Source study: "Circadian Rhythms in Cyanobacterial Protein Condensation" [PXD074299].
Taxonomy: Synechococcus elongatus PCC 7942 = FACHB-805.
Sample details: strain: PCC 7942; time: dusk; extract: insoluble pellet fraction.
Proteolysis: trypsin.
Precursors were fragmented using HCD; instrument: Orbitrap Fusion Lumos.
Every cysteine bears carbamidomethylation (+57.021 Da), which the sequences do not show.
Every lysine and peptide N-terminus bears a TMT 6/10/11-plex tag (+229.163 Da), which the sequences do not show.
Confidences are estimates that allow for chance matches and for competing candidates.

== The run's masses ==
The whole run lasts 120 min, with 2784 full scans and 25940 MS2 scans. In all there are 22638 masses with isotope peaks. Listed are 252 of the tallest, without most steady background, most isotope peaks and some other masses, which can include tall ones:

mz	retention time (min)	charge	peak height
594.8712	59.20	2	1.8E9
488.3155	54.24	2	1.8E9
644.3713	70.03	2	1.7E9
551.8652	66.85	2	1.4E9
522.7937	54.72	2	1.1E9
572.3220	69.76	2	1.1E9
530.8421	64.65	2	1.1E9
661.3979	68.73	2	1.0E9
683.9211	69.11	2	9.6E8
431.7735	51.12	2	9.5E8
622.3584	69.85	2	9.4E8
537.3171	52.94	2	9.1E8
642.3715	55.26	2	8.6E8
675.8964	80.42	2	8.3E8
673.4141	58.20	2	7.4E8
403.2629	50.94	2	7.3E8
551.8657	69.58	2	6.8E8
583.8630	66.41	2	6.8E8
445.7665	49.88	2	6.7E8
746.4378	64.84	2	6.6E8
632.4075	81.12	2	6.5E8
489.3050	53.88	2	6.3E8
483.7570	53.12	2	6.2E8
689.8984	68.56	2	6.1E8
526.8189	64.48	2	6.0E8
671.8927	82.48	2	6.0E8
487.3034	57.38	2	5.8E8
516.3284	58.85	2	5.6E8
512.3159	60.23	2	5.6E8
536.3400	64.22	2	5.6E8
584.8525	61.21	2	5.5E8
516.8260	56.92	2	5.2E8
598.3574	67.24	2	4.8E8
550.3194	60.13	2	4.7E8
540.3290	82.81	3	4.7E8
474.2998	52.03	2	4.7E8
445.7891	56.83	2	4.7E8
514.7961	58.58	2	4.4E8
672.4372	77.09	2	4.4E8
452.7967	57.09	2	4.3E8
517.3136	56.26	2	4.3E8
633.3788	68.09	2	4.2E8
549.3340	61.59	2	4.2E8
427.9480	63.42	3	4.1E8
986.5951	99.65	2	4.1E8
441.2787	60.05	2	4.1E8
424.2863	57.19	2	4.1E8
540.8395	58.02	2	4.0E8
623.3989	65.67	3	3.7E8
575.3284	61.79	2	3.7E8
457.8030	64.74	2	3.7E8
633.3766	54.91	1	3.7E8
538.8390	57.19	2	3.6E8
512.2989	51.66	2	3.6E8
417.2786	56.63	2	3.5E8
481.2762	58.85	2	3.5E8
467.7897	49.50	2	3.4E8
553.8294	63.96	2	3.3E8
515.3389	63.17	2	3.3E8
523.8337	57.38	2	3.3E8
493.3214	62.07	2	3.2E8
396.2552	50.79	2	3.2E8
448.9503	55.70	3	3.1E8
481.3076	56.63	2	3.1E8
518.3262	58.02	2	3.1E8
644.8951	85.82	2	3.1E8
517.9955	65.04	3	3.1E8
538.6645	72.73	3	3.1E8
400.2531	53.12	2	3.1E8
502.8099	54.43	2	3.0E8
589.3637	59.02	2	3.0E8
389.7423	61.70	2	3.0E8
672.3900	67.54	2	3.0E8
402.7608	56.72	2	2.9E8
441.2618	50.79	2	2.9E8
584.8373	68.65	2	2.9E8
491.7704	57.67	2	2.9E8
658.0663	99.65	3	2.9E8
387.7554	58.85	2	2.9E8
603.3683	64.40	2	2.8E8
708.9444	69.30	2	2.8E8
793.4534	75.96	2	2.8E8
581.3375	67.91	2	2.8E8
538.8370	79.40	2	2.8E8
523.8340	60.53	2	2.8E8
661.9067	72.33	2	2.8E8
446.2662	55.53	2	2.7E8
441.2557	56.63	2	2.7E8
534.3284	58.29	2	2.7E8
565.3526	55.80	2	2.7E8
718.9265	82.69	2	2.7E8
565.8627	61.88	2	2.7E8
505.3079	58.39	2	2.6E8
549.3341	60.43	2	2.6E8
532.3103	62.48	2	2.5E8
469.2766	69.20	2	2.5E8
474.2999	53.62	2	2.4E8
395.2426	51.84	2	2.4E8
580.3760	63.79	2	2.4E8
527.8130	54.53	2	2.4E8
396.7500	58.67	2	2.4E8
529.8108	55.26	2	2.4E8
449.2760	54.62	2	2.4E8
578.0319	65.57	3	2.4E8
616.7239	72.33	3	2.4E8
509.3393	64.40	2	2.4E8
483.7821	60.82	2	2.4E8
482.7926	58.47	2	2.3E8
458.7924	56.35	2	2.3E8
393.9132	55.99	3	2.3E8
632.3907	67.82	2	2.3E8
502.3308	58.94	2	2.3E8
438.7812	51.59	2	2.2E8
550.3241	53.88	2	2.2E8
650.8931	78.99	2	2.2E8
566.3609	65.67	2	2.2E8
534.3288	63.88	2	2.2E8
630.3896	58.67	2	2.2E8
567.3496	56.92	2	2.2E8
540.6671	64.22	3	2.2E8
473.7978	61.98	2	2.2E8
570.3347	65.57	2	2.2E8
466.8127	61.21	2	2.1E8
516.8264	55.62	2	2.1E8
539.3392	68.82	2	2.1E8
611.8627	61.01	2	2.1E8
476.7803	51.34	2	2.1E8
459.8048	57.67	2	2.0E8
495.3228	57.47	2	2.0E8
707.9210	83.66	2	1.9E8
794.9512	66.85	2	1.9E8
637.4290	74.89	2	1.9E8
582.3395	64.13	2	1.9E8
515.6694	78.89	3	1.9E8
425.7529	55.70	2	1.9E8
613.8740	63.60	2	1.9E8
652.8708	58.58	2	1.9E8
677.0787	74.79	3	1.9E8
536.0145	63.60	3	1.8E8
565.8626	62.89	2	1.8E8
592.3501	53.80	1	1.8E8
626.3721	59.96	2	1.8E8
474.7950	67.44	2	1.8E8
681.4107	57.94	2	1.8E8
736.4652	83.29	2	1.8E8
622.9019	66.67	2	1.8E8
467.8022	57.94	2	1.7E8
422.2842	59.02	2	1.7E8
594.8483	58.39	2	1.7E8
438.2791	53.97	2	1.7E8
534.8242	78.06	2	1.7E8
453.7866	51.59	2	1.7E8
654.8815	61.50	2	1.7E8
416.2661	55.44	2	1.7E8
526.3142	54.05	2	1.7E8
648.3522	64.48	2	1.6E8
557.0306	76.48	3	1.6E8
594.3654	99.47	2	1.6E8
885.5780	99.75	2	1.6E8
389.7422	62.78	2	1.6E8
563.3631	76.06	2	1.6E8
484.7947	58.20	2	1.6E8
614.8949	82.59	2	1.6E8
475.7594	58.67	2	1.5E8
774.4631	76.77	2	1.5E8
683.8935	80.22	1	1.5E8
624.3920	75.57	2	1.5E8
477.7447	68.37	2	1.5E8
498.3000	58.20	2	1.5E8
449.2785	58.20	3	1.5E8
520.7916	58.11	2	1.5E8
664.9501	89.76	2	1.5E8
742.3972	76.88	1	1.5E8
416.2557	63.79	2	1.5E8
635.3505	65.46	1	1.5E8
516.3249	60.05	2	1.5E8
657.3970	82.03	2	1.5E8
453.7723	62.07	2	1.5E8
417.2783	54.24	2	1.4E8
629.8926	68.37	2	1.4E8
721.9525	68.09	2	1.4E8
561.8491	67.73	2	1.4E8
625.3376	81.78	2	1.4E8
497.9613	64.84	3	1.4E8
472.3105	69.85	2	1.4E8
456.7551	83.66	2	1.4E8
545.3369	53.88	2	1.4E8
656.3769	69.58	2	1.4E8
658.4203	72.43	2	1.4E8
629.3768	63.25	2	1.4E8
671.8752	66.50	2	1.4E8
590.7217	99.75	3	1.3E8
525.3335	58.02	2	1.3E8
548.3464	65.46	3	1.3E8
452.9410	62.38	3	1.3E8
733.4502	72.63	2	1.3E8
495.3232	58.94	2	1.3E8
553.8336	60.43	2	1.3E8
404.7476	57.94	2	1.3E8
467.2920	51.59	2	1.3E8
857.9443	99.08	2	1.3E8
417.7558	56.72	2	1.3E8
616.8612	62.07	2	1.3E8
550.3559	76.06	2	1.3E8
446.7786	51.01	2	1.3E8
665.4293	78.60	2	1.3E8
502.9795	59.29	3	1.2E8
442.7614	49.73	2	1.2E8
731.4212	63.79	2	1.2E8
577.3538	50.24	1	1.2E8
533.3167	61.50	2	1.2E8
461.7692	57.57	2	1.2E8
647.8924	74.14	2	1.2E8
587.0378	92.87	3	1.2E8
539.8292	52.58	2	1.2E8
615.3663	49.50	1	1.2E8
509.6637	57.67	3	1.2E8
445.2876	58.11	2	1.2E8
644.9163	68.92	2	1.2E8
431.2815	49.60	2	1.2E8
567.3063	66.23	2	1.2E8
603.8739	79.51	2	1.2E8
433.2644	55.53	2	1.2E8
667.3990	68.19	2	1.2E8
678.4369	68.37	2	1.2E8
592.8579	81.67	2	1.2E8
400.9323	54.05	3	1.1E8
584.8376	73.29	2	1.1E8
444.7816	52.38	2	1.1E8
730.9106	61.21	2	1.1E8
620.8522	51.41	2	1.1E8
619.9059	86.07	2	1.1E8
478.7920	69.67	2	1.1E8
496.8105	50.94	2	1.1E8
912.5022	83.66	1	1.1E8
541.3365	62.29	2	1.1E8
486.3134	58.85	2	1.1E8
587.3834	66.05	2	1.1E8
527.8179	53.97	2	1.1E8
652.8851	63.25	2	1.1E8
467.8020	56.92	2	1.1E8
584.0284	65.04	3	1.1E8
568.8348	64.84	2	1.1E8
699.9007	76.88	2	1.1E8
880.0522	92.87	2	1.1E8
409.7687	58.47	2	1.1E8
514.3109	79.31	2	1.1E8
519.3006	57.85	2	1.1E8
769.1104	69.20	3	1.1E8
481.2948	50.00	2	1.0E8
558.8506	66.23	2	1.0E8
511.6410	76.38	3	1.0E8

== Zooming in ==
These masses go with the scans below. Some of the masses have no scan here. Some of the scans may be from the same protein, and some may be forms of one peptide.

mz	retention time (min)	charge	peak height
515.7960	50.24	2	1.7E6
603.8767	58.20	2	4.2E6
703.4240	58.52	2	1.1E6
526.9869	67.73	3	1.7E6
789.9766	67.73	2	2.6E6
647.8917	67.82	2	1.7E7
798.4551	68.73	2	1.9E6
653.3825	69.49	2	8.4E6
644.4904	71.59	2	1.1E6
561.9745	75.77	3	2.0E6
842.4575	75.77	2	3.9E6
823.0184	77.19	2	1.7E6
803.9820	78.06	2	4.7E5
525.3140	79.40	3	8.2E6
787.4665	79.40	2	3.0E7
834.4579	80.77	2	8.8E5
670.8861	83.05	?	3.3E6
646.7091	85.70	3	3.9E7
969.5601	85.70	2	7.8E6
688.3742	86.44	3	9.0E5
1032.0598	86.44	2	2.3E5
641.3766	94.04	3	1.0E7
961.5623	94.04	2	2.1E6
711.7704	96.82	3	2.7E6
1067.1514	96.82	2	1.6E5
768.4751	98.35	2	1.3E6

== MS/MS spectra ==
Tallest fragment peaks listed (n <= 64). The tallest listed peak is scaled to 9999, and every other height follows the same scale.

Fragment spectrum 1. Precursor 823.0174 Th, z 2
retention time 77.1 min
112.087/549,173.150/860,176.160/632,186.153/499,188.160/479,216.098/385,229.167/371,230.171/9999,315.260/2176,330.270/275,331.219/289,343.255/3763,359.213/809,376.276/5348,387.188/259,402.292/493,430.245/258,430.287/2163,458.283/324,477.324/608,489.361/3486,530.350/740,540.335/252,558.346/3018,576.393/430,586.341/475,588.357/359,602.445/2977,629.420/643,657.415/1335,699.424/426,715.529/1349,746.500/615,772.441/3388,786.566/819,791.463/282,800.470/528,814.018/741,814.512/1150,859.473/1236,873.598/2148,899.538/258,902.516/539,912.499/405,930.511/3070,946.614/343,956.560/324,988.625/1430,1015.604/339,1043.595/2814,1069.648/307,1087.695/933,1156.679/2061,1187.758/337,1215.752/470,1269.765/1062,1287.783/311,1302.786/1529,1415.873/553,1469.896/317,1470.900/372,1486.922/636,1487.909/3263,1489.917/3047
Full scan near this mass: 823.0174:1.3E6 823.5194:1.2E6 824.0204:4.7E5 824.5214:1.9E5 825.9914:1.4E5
Possible sequences:
1. LSQVDSAIIIK [firm]
Peak identities: 216.098 -> internal SQ, 230.171 -> cleaved tag, 315.260 -> a1, 343.255 -> b1, 376.276 -> y1, 387.188 -> internal DSAI, 402.292 -> a2, 430.287 -> b2, 489.361 -> y2, 530.350 -> a3, 540.335 -> b3-H2O, 558.346 -> b3, 602.445 -> y3, 629.420 -> a4, 657.415 -> b4, 715.529 -> y4, 772.441 -> b5, 786.566 -> y5, 814.018 -> prec-H2O++, 814.512 -> prec-NH3++, 859.473 -> b6, 873.598 -> y6, 902.516 -> a7, 912.499 -> b7-H2O, 930.511 -> b7, 988.625 -> y7, 1015.604 -> a8, 1043.595 -> b8, 1087.695 -> y8, 1156.679 -> b9, 1215.752 -> y9, 1269.765 -> b10, 1302.786 -> y10

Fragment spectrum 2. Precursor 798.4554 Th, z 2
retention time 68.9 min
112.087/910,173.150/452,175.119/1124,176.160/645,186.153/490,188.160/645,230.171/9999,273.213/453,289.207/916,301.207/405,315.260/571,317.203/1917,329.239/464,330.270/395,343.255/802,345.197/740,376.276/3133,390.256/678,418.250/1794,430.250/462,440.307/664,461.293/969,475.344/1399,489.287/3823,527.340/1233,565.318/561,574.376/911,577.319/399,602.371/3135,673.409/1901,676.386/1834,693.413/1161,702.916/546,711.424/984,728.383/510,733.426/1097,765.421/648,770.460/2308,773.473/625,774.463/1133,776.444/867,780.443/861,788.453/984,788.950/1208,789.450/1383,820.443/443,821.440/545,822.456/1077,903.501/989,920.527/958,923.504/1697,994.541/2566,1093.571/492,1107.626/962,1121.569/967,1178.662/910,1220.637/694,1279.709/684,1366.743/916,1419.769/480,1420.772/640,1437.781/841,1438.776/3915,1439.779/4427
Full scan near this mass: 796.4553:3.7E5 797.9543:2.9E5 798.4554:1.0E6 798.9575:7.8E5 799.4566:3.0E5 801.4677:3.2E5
Possible sequences:
1. STAIATEW(diox)VK [good]
Peak identities: 230.171 -> cleaved tag, 289.207 -> a1, 317.203 -> b1, 376.276 -> y1, 390.256 -> a2, 418.250 -> b2, 461.293 -> a3, 475.344 -> y2, 489.287 -> b3, 574.376 -> a4, 602.371 -> b4, 673.409 -> b5, 676.386 -> y3-NH3, 693.413 -> y3, 774.463 -> b6, 789.450 -> prec-H2O++, 822.456 -> y4, 903.501 -> b7, 923.504 -> y5, 994.541 -> y6, 1093.571 -> a8, 1107.626 -> y7, 1121.569 -> b8, 1178.662 -> y8, 1220.637 -> b9, 1279.709 -> y9

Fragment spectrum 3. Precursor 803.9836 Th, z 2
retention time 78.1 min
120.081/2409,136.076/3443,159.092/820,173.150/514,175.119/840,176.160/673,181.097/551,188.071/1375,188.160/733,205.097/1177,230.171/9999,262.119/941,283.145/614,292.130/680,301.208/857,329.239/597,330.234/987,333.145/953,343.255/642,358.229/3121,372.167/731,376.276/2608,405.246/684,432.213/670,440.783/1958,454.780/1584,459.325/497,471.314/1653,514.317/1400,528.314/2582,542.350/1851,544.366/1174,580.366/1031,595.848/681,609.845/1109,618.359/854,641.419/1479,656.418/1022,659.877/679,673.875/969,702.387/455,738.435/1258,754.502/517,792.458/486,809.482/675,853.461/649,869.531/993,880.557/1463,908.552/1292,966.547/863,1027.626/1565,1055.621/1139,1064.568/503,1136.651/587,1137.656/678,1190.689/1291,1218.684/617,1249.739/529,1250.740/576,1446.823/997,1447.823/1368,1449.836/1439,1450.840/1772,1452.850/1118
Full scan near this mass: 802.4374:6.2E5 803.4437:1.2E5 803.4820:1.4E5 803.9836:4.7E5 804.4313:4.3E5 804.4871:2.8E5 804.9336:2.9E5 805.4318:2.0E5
Possible sequences:
1. QLAVLDSAGFK [firm]
Peak identities: 120.081 -> immonium F, 230.171 -> cleaved tag, 330.234 -> a1, 358.229 -> b1, 376.276 -> y1, 471.314 -> b2, 542.350 -> b3, 580.366 -> y3, 641.419 -> b4, 738.435 -> y5, 754.502 -> b5, 853.461 -> y6, 869.531 -> b6, 966.547 -> y7, 1136.651 -> y9, 1137.656 -> y9 isotope, 1249.739 -> y10, 1250.740 -> y10 isotope

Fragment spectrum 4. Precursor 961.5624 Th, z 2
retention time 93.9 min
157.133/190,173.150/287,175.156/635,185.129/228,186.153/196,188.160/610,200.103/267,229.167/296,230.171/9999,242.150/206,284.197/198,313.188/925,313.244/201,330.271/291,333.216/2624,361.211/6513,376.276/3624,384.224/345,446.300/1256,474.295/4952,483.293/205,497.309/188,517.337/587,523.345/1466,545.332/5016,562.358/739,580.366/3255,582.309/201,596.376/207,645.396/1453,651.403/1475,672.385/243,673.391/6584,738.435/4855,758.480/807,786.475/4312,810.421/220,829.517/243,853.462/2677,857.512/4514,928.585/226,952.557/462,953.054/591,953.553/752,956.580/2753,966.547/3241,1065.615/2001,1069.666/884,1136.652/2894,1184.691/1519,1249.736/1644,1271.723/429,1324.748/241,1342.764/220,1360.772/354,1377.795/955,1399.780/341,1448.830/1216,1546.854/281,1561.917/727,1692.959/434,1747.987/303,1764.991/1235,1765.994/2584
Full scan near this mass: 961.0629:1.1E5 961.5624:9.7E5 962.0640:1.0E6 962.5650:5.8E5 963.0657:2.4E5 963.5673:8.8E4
Compared with scan 3, this peptide measures about 315.16 Da heavier. Shared peaks include that scan's y1, y3, y5, y6, y7, y9 and y10. Moved by the same mass: scan 3's b1 to 673.391 (b4 here), b2 to 786.475 (b5 here), b3 to 857.512 (b6 here), b4 to 956.580 (b7 here), b5 to 1069.666 (b8 here).
Possible sequences:
1. MLAQLAVLDSAGFK [firm]
Peak identities: 157.133 -> internal LA-CO, 185.129 -> internal LA, 200.103 -> internal AQ, 230.171 -> cleaved tag, 242.150 -> internal QL, 284.197 -> internal LAV, 313.188 -> internal LAQ, 333.216 -> a1, 361.211 -> b1, 376.276 -> y1, 384.224 -> internal AQLA, 446.300 -> a2, 474.295 -> b2, 517.337 -> a3, 523.345 -> y2, 545.332 -> b3, 562.358 -> y3-H2O, 580.366 -> y3, 645.396 -> a4, 651.403 -> y4, 673.391 -> b4, 738.435 -> y5, 758.480 -> a5, 786.475 -> b5, 829.517 -> a6, 853.462 -> y6, 857.512 -> b6, 928.585 -> a7, 952.557 -> prec-H2O++, 953.054 -> prec-NH3++, 953.553 -> prec-NH3++ isotope, 956.580 -> b7, 966.547 -> y7, 1065.615 -> y8, 1069.666 -> b8, 1136.652 -> y9, 1184.691 -> b9, 1249.736 -> y10, 1271.723 -> b10, 1324.748 -> b11-H2O, 1342.764 -> b11, 1360.772 -> y11-NH3, 1377.795 -> y11, 1399.780 -> b12, 1448.830 -> y12, 1546.854 -> b13, 1561.917 -> y13

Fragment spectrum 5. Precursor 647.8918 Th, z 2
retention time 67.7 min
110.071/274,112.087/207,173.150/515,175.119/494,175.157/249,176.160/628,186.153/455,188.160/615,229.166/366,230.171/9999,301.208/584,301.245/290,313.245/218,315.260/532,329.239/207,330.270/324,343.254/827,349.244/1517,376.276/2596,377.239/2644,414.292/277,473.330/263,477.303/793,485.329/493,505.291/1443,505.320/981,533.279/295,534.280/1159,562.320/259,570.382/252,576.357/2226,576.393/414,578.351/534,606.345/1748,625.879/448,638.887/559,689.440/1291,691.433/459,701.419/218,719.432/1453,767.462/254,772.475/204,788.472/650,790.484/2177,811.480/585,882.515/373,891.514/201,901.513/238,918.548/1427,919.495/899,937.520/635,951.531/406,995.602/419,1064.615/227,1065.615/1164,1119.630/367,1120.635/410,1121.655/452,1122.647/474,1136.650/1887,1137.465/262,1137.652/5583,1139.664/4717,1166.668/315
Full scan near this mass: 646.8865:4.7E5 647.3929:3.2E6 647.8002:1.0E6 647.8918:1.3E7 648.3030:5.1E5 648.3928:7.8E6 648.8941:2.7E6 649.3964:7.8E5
Possible sequences:
1. FQTLAEK [firm]
Peak identities: 230.171 -> cleaved tag, 349.244 -> a1, 376.276 -> y1, 377.239 -> b1, 477.303 -> a2, 505.320 -> y2, 576.357 -> y3, 578.351 -> a3, 606.345 -> b3, 638.887 -> prec-H2O++, 689.440 -> y4, 691.433 -> a4, 701.419 -> b4-H2O, 719.432 -> b4, 918.548 -> y6

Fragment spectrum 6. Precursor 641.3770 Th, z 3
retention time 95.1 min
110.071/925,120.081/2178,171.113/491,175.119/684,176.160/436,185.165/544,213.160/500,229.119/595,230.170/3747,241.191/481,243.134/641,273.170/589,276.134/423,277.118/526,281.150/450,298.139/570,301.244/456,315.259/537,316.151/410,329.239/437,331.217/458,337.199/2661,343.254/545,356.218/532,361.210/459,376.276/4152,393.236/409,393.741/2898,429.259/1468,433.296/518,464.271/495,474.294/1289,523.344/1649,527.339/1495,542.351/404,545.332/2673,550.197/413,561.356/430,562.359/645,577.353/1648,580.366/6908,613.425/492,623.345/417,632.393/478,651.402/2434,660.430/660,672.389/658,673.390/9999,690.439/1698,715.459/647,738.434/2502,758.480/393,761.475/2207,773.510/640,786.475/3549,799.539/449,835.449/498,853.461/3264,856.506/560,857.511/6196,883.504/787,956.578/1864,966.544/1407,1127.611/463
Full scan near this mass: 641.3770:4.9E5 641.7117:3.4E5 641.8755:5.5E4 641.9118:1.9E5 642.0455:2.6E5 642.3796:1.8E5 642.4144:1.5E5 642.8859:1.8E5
The same neutral mass as scan 4, in a different charge state. Shared peaks include scan 4's b7, y1, y2, y3, y4, y5, y6 and y7.
Possible sequences:
1. MLAQLAVLDSAGFK [firm]
Peak identities: 120.081 -> immonium F, 171.113 -> internal AV, 185.165 -> internal VL-CO, 213.160 -> internal VL, 229.119 -> internal LD, 230.170 -> cleaved tag, 276.134 -> internal AGF, 298.139 -> internal LDS-H2O, 316.151 -> internal LDS, 361.210 -> b1, 376.276 -> y1, 474.294 -> b2, 523.344 -> y2, 545.332 -> b3, 562.359 -> y3-H2O, 580.366 -> y3, 651.402 -> y4, 673.390 -> b4, 738.434 -> y5, 758.480 -> a5, 786.475 -> b5, 835.449 -> y6-H2O, 853.461 -> y6, 857.511 -> b6, 956.578 -> b7, 966.544 -> y7

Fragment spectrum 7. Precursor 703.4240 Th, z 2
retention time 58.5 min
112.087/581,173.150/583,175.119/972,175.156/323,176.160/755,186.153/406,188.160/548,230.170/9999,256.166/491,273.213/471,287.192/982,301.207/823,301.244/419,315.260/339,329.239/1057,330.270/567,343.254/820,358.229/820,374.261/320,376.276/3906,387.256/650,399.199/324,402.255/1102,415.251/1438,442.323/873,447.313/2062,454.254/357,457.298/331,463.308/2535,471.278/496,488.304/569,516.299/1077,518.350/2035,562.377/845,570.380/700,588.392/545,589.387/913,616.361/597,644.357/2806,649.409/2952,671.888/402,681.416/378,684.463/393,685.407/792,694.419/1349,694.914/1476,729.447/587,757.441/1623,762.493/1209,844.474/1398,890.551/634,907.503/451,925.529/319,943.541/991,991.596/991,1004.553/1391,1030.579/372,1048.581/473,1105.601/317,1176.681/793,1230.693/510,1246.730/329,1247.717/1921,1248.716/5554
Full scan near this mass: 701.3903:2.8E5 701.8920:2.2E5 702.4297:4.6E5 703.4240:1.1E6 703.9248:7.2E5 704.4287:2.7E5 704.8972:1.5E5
Possible sequences:
1. TANQRVMK [tentative]
Peak identities: 112.087 -> immonium R-NH3, 230.170 -> cleaved tag, 374.261 -> a2, 376.276 -> y1, 402.255 -> b2, 488.304 -> a3, 516.299 -> b3, 616.361 -> a4, 644.357 -> b4, 694.419 -> prec-H2O++, 694.914 -> prec-NH3++, 762.493 -> y4, 890.551 -> y5, 1030.579 -> b7

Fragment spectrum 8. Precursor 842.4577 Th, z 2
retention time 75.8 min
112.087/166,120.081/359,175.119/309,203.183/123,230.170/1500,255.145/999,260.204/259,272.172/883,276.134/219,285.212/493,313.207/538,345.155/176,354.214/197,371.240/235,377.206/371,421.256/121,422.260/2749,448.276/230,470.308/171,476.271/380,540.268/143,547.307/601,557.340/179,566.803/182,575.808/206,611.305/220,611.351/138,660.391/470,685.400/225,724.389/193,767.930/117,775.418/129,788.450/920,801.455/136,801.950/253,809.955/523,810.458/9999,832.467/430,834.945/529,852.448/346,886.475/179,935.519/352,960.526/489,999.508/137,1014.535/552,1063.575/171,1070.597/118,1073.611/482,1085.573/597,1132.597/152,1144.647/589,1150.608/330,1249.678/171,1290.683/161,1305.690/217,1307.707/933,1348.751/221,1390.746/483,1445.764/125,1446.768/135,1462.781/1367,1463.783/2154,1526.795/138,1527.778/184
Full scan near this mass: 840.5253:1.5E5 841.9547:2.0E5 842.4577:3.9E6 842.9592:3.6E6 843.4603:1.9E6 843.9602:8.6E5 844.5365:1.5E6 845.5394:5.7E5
Possible sequences:
1. M(ox)YALQFQSVVPR [firm]
Peak identities: 112.087 -> immonium R-NH3, 120.081 -> immonium F, 175.119 -> y1, 230.170 -> cleaved tag, 255.145 -> y2-NH3, 272.172 -> y2, 354.214 -> y3-NH3, 371.240 -> y3, 377.206 -> b1, 470.308 -> y4, 476.271 -> b2-CH4SO, 540.268 -> b2, 547.307 -> b3-CH4SO, 557.340 -> y5, 611.305 -> b3, 660.391 -> b4-CH4SO, 685.400 -> y6, 724.389 -> b4, 788.450 -> b5-CH4SO, 810.458 -> prec-CH4SO++, 832.467 -> y7, 852.448 -> b5, 935.519 -> b6-CH4SO, 960.526 -> y8, 999.508 -> b6, 1063.575 -> b7-CH4SO, 1073.611 -> y9, 1144.647 -> y10, 1150.608 -> b8-CH4SO, 1249.678 -> b9-CH4SO, 1290.683 -> y11-NH3, 1307.707 -> y11, 1348.751 -> b10-CH4SO

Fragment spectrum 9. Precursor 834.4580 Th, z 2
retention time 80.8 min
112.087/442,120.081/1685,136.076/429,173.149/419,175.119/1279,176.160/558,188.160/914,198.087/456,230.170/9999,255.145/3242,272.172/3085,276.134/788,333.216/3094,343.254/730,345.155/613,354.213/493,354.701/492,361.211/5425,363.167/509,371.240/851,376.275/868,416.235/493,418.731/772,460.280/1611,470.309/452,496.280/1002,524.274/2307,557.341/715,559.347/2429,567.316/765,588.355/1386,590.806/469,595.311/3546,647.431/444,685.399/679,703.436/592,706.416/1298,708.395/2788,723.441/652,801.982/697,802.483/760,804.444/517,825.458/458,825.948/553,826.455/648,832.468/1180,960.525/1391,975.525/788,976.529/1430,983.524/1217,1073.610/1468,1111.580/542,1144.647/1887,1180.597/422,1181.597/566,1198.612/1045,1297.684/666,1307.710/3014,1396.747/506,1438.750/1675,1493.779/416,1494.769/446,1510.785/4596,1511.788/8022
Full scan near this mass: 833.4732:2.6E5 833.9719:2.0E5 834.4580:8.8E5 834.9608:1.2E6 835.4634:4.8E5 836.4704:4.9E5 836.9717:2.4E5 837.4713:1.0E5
Compared with scan 8, this peptide measures about 16.00 Da lighter. The peaks in common include that scan's y4, y5, y6, y7, y8, y9, y10 and y11. Shifted by that mass: scan 8's b1 to 361.211, b2 to 524.274, b3 to 595.311, b4 to 708.395, b6 to 983.524.
Possible sequences:
1. MYALQFQSVVPR [firm]
Peak identities: 112.087 -> immonium R-NH3, 120.081 -> immonium F, 136.076 -> immonium Y, 175.119 -> y1, 230.170 -> cleaved tag, 255.145 -> y2-NH3, 272.172 -> y2, 276.134 -> internal QF, 333.216 -> a1, 345.155 -> internal FQS-H2O, 354.213 -> y3-NH3, 361.211 -> b1, 363.167 -> internal FQS, 371.240 -> y3, 470.309 -> y4, 496.280 -> a2, 524.274 -> b2, 557.341 -> y5, 567.316 -> a3, 595.311 -> b3, 685.399 -> y6, 708.395 -> b4, 825.458 -> prec-H2O++, 825.948 -> prec-NH3++, 826.455 -> prec-NH3++ isotope, 832.468 -> y7, 960.525 -> y8, 983.524 -> b6, 1073.610 -> y9, 1111.580 -> b7, 1144.647 -> y10, 1180.597 -> b8-H2O, 1181.597 -> b8-NH3, 1198.612 -> b8, 1297.684 -> b9, 1307.710 -> y11, 1396.747 -> b10

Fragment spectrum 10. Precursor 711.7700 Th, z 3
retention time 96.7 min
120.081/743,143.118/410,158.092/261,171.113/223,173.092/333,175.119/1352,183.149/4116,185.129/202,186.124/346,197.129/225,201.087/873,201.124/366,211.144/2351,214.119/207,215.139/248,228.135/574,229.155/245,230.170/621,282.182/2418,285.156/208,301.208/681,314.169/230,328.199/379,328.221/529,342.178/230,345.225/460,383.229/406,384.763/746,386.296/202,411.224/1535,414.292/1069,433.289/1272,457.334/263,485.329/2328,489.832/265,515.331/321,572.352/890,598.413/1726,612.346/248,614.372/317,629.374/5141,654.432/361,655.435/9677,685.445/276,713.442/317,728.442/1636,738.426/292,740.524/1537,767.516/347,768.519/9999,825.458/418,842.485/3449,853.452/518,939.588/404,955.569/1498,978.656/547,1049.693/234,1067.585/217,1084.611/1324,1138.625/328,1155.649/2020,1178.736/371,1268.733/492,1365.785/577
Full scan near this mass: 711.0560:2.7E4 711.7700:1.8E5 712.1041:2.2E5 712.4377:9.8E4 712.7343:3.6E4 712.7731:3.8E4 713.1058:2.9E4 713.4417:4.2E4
Possible sequences:
1. ALALGLPIAELNVGGGLGIR [firm]
Peak identities: 143.118 -> internal LG-CO, 158.092 -> y1-NH3, 171.113 -> internal LG, 173.092 -> internal AE-CO, 175.119 -> y1, 183.149 -> internal LP-CO, 185.129 -> internal LA, 186.124 -> internal NV-CO, 201.087 -> internal AE, 211.144 -> internal LP, 214.119 -> internal NV, 228.135 -> internal LN, 230.170 -> cleaved tag, 282.182 -> internal PIA, 285.156 -> internal GGGL, 301.208 -> b1, 314.169 -> internal IAE, 328.199 -> y3-NH3, 345.225 -> y3, 386.296 -> a2, 411.224 -> internal PIAE, 414.292 -> b2, 457.334 -> a3, 485.329 -> b3, 515.331 -> y5, 572.352 -> y6, 598.413 -> b4, 612.346 -> y7-NH3, 629.374 -> y7, 655.435 -> b5, 728.442 -> y8, 740.524 -> a6, 768.519 -> b6, 825.458 -> y9-NH3, 842.485 -> y9, 955.569 -> y10, 978.656 -> b8, 1049.693 -> b9, 1067.585 -> y11-NH3, 1084.611 -> y11, 1138.625 -> y12-NH3, 1155.649 -> y12, 1178.736 -> b10, 1268.733 -> y13, 1365.785 -> y14

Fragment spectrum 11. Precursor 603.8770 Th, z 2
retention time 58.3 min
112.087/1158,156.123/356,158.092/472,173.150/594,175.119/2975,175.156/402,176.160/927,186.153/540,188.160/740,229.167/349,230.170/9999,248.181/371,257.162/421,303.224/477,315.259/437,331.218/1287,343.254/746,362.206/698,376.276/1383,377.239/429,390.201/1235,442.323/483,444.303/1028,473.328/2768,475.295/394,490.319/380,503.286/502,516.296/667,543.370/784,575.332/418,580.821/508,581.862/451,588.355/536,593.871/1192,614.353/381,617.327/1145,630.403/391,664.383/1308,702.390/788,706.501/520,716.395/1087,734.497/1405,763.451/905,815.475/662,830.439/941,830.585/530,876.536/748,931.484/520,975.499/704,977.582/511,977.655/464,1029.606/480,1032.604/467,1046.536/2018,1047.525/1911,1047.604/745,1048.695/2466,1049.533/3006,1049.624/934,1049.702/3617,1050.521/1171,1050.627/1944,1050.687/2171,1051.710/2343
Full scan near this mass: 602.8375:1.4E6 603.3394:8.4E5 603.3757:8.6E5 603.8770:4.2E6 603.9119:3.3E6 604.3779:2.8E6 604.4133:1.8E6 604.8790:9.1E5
Possible sequences:
1. TLVSSNK [good]
Peak identities: 230.170 -> cleaved tag, 303.224 -> a1, 331.218 -> b1, 376.276 -> y1, 444.303 -> b2, 490.319 -> y2, 543.370 -> b3, 630.403 -> b4, 664.383 -> y4, 763.451 -> y5, 876.536 -> y6

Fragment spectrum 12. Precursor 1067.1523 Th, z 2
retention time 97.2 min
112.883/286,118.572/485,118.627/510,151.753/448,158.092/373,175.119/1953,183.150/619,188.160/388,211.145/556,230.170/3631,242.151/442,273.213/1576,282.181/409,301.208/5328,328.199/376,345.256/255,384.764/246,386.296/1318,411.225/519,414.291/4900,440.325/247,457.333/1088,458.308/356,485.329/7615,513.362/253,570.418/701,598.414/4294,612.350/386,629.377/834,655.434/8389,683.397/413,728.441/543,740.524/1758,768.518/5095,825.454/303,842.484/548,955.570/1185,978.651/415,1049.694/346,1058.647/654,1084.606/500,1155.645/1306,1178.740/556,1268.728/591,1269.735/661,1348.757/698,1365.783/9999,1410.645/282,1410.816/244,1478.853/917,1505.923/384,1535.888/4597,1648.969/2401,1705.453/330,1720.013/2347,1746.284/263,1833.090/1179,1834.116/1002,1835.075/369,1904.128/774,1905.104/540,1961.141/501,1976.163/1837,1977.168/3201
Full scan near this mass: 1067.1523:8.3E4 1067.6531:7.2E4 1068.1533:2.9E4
The same neutral mass as scan 10, in a different charge state. Shared peaks include that scan's y7, y8, y9, y10, y11, y12, y13 and y14.
Possible sequences:
1. ALALGLPIAELNVGGGLGIR [firm]
Peak identities: 158.092 -> y1-NH3, 175.119 -> y1, 183.150 -> internal LP-CO, 211.145 -> internal LP, 230.170 -> cleaved tag, 242.151 -> internal ALG, 273.213 -> a1, 282.181 -> internal PIA, 301.208 -> b1, 328.199 -> y3-NH3, 386.296 -> a2, 411.225 -> internal PIAE, 414.291 -> b2, 457.333 -> a3, 458.308 -> y4, 485.329 -> b3, 570.418 -> a4, 598.414 -> b4, 612.350 -> y7-NH3, 629.377 -> y7, 655.434 -> b5, 683.397 -> y14++, 728.441 -> y8, 740.524 -> a6, 768.518 -> b6, 825.454 -> y9-NH3, 842.484 -> y9, 955.570 -> y10, 978.651 -> b8, 1049.694 -> b9, 1058.647 -> prec-NH3++, 1084.606 -> y11, 1155.645 -> y12, 1178.740 -> b10, 1268.728 -> y13, 1269.735 -> y13 isotope, 1348.757 -> y14-NH3, 1365.783 -> y14, 1535.888 -> y16, 1648.969 -> y17, 1720.013 -> y18, 1833.090 -> y19, 1834.116 -> y19 isotope

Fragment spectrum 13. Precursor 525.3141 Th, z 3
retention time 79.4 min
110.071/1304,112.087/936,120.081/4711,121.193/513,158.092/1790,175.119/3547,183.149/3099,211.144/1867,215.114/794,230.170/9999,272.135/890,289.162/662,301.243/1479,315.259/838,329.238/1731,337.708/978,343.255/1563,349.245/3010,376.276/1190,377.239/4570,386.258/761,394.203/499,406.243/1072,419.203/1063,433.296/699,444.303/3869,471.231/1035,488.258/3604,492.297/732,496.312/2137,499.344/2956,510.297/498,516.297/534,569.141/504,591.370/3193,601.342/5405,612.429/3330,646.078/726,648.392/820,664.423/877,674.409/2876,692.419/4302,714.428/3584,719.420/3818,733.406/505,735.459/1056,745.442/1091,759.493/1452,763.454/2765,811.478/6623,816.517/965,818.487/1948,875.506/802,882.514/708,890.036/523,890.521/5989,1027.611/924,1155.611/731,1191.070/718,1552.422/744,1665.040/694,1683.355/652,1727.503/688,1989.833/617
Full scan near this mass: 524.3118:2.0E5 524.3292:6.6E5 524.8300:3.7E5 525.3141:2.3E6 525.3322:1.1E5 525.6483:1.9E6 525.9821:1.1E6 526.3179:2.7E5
Possible sequences:
1. LTFTAPLINQAR [firm]
Peak identities: 112.087 -> immonium R-NH3, 120.081 -> immonium F, 158.092 -> y1-NH3, 175.119 -> y1, 183.149 -> internal PL-CO, 211.144 -> internal PL, 230.170 -> cleaved tag, 315.259 -> a1, 343.255 -> b1, 406.243 -> y7++, 444.303 -> b2, 471.231 -> y4-NH3, 488.258 -> y4, 591.370 -> b3, 601.342 -> y5, 664.423 -> a4, 674.409 -> b4-H2O, 692.419 -> b4, 714.428 -> y6, 735.459 -> a5, 745.442 -> b5-H2O, 763.454 -> b5, 811.478 -> y7, 882.514 -> y8
Apparently also in the isolation window: VGLLFGGR (2+, m/z 524.33): 289.162 -> y3, 386.258 -> b2, 499.344 -> b3, 612.429 -> b4, 719.420 -> y7, 759.493 -> b5, 816.517 -> b6

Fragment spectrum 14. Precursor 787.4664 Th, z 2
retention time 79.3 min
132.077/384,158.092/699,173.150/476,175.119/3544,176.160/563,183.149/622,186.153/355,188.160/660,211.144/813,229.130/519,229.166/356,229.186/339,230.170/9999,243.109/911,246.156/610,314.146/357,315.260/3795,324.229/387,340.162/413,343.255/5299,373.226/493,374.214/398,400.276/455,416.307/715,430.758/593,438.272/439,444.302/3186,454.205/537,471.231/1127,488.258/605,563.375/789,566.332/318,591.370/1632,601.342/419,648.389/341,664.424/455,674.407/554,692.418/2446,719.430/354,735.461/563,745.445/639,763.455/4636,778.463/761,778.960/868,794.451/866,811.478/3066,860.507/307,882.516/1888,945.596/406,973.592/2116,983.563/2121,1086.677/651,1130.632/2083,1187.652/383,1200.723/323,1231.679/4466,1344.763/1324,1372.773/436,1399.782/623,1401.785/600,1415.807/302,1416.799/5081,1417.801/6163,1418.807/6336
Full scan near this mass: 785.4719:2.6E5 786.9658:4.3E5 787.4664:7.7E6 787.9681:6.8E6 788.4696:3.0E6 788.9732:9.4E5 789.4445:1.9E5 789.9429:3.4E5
Same neutral mass as scan 13, in a different charge state and at about the same time. Shared peaks include scan 13's b3, b4, b5, y1, y4, y5, y7 and y8.
Possible sequences:
1. LTFTAPLINQAR [firm]
Peak identities: 158.092 -> y1-NH3, 175.119 -> y1, 183.149 -> internal PL-CO, 211.144 -> internal PL, 229.130 -> y2-NH3, 230.170 -> cleaved tag, 243.109 -> internal NQ, 246.156 -> y2, 314.146 -> internal NQA, 315.260 -> a1, 324.229 -> internal PLI, 343.255 -> b1, 374.214 -> y3, 416.307 -> a2, 438.272 -> internal PLIN, 444.302 -> b2, 471.231 -> y4-NH3, 488.258 -> y4, 563.375 -> a3, 566.332 -> internal PLINQ, 591.370 -> b3, 601.342 -> y5, 664.424 -> a4, 674.407 -> b4-H2O, 692.418 -> b4, 735.461 -> a5, 745.445 -> b5-H2O, 763.455 -> b5, 778.463 -> prec-H2O++, 778.960 -> prec-NH3++, 794.451 -> y7-NH3, 811.478 -> y7, 860.507 -> b6, 882.516 -> y8, 945.596 -> a7, 973.592 -> b7, 983.563 -> y9, 1086.677 -> b8, 1130.632 -> y10, 1200.723 -> b9, 1231.679 -> y11

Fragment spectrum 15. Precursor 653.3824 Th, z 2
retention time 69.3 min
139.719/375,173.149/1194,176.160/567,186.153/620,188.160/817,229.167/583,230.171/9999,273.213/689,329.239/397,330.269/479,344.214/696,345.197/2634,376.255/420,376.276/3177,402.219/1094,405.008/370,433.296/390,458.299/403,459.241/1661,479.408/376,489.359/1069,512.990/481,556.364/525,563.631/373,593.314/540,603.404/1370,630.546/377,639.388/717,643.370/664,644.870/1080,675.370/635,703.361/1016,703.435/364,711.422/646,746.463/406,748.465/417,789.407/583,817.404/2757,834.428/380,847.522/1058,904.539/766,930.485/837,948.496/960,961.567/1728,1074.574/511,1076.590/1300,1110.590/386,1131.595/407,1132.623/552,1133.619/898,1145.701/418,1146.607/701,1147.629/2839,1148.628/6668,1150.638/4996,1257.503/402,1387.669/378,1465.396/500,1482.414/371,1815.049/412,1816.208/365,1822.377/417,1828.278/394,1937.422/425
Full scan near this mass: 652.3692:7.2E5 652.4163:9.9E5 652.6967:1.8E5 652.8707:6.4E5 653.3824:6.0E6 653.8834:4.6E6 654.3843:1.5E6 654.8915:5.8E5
Possible sequences:
1. DGGPFNLK [firm]
Peak identities: 230.171 -> cleaved tag, 345.197 -> b1, 376.276 -> y1, 402.219 -> b2, 459.241 -> b3, 489.359 -> y2, 603.404 -> y3, 644.870 -> prec-NH3++, 675.370 -> a5, 703.361 -> b5, 789.407 -> a6, 817.404 -> b6, 847.522 -> y5, 904.539 -> y6, 930.485 -> b7, 961.567 -> y7

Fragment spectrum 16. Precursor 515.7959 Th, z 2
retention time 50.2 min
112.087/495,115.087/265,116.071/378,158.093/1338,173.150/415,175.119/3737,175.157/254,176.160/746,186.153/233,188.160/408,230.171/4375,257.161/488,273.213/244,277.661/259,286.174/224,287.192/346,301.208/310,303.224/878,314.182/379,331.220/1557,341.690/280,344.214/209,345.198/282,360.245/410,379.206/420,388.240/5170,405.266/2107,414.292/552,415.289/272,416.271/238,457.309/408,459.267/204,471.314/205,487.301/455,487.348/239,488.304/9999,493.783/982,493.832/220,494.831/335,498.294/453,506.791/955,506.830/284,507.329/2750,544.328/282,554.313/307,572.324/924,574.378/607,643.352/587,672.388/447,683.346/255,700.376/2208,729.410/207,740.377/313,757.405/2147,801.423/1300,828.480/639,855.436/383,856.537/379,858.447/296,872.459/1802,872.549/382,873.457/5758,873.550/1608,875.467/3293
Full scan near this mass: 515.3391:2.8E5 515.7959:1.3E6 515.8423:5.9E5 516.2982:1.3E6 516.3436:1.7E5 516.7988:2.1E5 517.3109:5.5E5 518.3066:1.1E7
Possible sequences:
1. TGPSQGVR [firm]
Peak identities: 112.087 -> immonium R-NH3, 158.093 -> y1-NH3, 175.119 -> y1, 230.171 -> cleaved tag, 257.161 -> y2-NH3, 303.224 -> a1, 314.182 -> y3-NH3, 331.220 -> b1, 360.245 -> a2, 388.240 -> b2, 459.267 -> y4, 506.791 -> prec-H2O++, 544.328 -> a4, 554.313 -> b4-H2O, 572.324 -> b4, 643.352 -> y6, 672.388 -> a5, 700.376 -> b5, 729.410 -> a6, 740.377 -> b6-NH3, 757.405 -> b6

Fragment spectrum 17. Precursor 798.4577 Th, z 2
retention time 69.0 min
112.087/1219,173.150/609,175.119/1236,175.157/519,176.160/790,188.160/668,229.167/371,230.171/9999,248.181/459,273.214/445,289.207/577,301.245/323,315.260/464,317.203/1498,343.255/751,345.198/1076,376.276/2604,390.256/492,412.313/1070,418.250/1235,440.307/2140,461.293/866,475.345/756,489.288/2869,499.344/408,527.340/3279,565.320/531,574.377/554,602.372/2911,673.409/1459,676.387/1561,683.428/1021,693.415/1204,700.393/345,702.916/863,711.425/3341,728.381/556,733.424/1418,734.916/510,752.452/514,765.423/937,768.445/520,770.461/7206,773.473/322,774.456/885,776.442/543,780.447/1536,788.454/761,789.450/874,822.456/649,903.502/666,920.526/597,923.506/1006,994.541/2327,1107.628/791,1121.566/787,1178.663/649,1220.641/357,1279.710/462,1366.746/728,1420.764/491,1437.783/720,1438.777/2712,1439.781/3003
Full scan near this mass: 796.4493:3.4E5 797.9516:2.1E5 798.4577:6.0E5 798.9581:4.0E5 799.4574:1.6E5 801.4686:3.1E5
Same precursor as scan 2 and at about the same time. The peaks in common include that scan's y2, y3, y4, y5, y6, y7, y8 and y9.
Possible sequences:
1. STAIATEW(diox)VK [good]
Peak identities: 230.171 -> cleaved tag, 289.207 -> a1, 317.203 -> b1, 376.276 -> y1, 390.256 -> a2, 418.250 -> b2, 461.293 -> a3, 475.345 -> y2, 489.288 -> b3, 574.377 -> a4, 602.372 -> b4, 673.409 -> b5, 676.387 -> y3-NH3, 693.415 -> y3, 774.456 -> b6, 789.450 -> prec-H2O++, 822.456 -> y4, 903.502 -> b7, 923.506 -> y5, 994.541 -> y6, 1107.628 -> y7, 1121.566 -> b8, 1178.663 -> y8, 1220.641 -> b9, 1279.710 -> y9

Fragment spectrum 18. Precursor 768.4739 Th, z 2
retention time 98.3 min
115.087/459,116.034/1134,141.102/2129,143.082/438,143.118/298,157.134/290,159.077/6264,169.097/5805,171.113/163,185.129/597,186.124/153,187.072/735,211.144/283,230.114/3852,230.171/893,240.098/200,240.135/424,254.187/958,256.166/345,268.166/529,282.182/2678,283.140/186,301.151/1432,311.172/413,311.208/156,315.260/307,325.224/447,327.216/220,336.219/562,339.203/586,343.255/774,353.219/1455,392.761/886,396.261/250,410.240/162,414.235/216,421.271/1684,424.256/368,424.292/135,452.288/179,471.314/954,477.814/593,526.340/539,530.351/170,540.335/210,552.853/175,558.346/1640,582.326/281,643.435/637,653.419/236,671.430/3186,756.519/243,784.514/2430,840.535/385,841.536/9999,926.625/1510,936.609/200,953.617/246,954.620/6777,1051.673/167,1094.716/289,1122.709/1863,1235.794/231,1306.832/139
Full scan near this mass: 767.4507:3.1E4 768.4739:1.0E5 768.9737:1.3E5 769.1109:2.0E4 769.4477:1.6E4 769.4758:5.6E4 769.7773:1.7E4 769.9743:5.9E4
Possible sequences: no reliable match

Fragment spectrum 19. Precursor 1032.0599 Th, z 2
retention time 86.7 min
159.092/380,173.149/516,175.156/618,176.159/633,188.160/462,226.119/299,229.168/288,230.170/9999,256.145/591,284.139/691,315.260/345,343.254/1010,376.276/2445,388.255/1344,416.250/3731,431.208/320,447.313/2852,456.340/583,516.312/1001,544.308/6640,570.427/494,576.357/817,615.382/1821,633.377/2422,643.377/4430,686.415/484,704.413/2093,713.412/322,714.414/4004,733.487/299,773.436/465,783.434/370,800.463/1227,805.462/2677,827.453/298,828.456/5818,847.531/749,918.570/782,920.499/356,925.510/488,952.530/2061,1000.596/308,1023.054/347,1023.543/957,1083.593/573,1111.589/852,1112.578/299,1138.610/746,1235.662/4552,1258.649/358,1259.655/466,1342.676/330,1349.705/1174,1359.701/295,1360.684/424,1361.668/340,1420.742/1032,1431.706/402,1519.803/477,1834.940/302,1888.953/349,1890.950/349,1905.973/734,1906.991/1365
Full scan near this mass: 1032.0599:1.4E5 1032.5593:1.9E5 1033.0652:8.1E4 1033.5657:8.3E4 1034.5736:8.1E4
Possible sequences:
1. WQVANPWFTAGEAK [firm]
Peak identities: 159.092 -> immonium W, 230.170 -> cleaved tag, 256.145 -> internal PW-CO, 284.139 -> internal PW, 376.276 -> y1, 388.255 -> a1, 416.250 -> b1, 431.208 -> internal PWF, 447.313 -> y2, 516.312 -> a2, 544.308 -> b2, 576.357 -> y3, 615.382 -> a3, 633.377 -> y4, 643.377 -> b3, 686.415 -> a4, 704.413 -> y5, 714.414 -> b4, 800.463 -> a5, 805.462 -> y6, 828.456 -> b5, 925.510 -> b6, 952.530 -> y7, 1023.054 -> prec-H2O++, 1023.543 -> prec-NH3++, 1083.593 -> a7, 1111.589 -> b7, 1112.578 -> b7 isotope, 1138.610 -> y8, 1235.662 -> y9, 1258.649 -> b8, 1259.655 -> b8 isotope, 1342.676 -> b9-NH3, 1349.705 -> y10, 1359.701 -> b9, 1360.684 -> b9 isotope, 1361.668 -> b9 2nd isotope, 1420.742 -> y11, 1519.803 -> y12

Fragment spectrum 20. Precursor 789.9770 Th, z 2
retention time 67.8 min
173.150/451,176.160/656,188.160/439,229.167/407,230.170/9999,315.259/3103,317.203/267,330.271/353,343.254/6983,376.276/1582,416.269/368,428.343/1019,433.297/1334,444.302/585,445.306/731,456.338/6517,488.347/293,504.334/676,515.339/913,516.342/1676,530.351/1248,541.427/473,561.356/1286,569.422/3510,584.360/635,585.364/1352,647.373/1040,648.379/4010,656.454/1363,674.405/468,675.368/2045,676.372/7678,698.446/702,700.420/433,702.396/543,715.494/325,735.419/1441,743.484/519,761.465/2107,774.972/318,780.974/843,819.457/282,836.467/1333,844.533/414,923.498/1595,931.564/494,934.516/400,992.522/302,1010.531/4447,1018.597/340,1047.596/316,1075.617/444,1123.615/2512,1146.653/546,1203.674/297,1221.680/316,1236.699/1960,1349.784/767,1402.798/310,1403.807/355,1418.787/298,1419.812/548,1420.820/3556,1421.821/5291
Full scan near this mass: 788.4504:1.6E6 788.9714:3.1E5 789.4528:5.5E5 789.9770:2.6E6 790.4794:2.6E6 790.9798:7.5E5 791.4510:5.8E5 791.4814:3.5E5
Possible sequences:
1. LLISSTSSGAGK [firm]
Peak identities: 230.170 -> cleaved tag, 315.259 -> a1, 343.254 -> b1, 376.276 -> y1, 416.269 -> y2-NH3, 428.343 -> a2, 433.297 -> y2, 456.338 -> b2, 504.334 -> y3, 541.427 -> a3, 561.356 -> y4, 569.422 -> b3, 656.454 -> b4, 715.494 -> a5, 735.419 -> y6, 743.484 -> b5, 780.974 -> prec-H2O++, 836.467 -> y7, 844.533 -> b6, 923.498 -> y8, 931.564 -> b7, 992.522 -> y9-H2O, 1010.531 -> y9, 1018.597 -> b8, 1075.617 -> b9, 1123.615 -> y10, 1146.653 -> b10, 1203.674 -> b11, 1236.699 -> y11

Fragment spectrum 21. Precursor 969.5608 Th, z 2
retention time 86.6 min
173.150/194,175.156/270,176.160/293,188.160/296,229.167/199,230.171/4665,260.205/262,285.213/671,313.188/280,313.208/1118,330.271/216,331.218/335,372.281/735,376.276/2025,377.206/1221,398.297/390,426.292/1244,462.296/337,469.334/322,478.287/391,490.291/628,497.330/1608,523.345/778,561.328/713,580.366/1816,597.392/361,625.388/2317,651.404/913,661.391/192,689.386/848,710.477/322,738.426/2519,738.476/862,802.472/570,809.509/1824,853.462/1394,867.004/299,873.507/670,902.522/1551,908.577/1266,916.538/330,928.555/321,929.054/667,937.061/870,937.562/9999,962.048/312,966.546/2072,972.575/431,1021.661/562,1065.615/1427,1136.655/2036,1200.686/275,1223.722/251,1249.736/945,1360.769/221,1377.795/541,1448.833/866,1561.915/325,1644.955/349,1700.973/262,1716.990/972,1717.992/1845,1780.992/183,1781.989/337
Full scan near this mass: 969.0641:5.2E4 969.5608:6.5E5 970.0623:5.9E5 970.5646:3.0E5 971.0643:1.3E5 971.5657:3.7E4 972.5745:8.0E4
Compared with scan 4, the neutral mass is about 16.00 Da heavier. The peaks in common include scan 4's y6, y7, y8, y9, y10, y11, y12 and y13. Moved by the same mass: scan 4's b1 to 377.206, b2 to 490.291, b3 to 561.328, b4 to 689.386, b5 to 802.472.
Possible sequences:
1. M(ox)LAQLAVLDSAGFK [firm]
Peak identities: 230.171 -> cleaved tag, 313.188 -> internal LAQ, 376.276 -> y1, 377.206 -> b1, 426.292 -> b2-CH4SO, 462.296 -> a2, 490.291 -> b2, 497.330 -> b3-CH4SO, 523.345 -> y2, 561.328 -> b3, 580.366 -> y3, 625.388 -> b4-CH4SO, 651.404 -> y4, 661.391 -> a4, 689.386 -> b4, 738.476 -> b5-CH4SO, 802.472 -> b5, 809.509 -> b6-CH4SO, 853.462 -> y6, 873.507 -> b6, 908.577 -> b7-CH4SO, 937.562 -> prec-CH4SO++, 966.546 -> y7, 972.575 -> b7, 1021.661 -> b8-CH4SO, 1065.615 -> y8, 1136.655 -> y9, 1200.686 -> b9, 1223.722 -> b10-CH4SO, 1249.736 -> y10, 1360.769 -> y11-NH3, 1377.795 -> y11, 1448.833 -> y12, 1561.915 -> y13

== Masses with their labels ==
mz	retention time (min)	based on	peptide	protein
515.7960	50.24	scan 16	TGPSQGVR	Thioesterase domain-containing protein (Q31QD6)
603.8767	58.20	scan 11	TLVSSNK	gshB
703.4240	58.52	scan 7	TANQRVMK (uncertain)	rplT, if the peptide is right
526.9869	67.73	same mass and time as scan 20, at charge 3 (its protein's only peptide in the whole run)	LLISSTSSGAGK	Dethiobiotin synthase (Q31LC7) (rests on one peptide)
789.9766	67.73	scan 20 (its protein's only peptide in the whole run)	LLISSTSSGAGK	Dethiobiotin synthase (Q31LC7) (rests on one peptide)
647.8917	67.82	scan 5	FQTLAEK	ADP-ribosylglycohydrolase-like (Q31MX7)
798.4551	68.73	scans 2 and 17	STAIATEW(diox)VK	Carboxymethylenebutenolidase (Q31S48)
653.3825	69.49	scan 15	DGGPFNLK	ADP-ribosylglycohydrolase-like (Q31MX7)
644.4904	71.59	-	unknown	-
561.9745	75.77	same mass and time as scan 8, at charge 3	M(ox)YALQFQSVVPR	gshB
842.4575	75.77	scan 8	M(ox)YALQFQSVVPR	gshB
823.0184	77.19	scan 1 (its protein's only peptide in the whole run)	LSQVDSAIIIK	Cobalt-factor II C20-methyltransferase / precorrin-2 C20-methyltransferase (Q31M36) (rests on one peptide)
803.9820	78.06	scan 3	QLAVLDSAGFK	rplT
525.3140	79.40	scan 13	LTFTAPLINQAR	pgl
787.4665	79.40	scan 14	LTFTAPLINQAR	pgl
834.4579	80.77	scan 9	MYALQFQSVVPR	gshB
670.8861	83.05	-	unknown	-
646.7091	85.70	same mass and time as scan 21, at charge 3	M(ox)LAQLAVLDSAGFK	rplT
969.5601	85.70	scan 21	M(ox)LAQLAVLDSAGFK	rplT
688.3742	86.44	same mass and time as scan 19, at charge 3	WQVANPWFTAGEAK	gshB
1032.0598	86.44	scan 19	WQVANPWFTAGEAK	gshB
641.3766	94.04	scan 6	MLAQLAVLDSAGFK	rplT
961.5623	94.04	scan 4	MLAQLAVLDSAGFK	rplT
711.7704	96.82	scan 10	ALALGLPIAELNVGGGLGIR	lysA
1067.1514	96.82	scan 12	ALALGLPIAELNVGGGLGIR	lysA
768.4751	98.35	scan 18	unknown	-

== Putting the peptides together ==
- Scans 3, 4, 6 and 21: 2 peptides of Large ribosomal subunit protein bL20 (rplT, Q31NR2). These scans cover residues 94-107 of its 116 residues. Scan 7 may belong here too.
- Scans 5 and 15: 2 peptides of ADP-ribosylglycohydrolase-like (Synpcc7942_1562, Q31MX7). These scans cover residues 43-50 and 286-292 of its 298 residues.
- Scans 8, 9, 11 and 19: 3 peptides of Glutathione synthetase (gshB, O32463). These scans cover residues 68-81 and 134-152 of its 323 residues.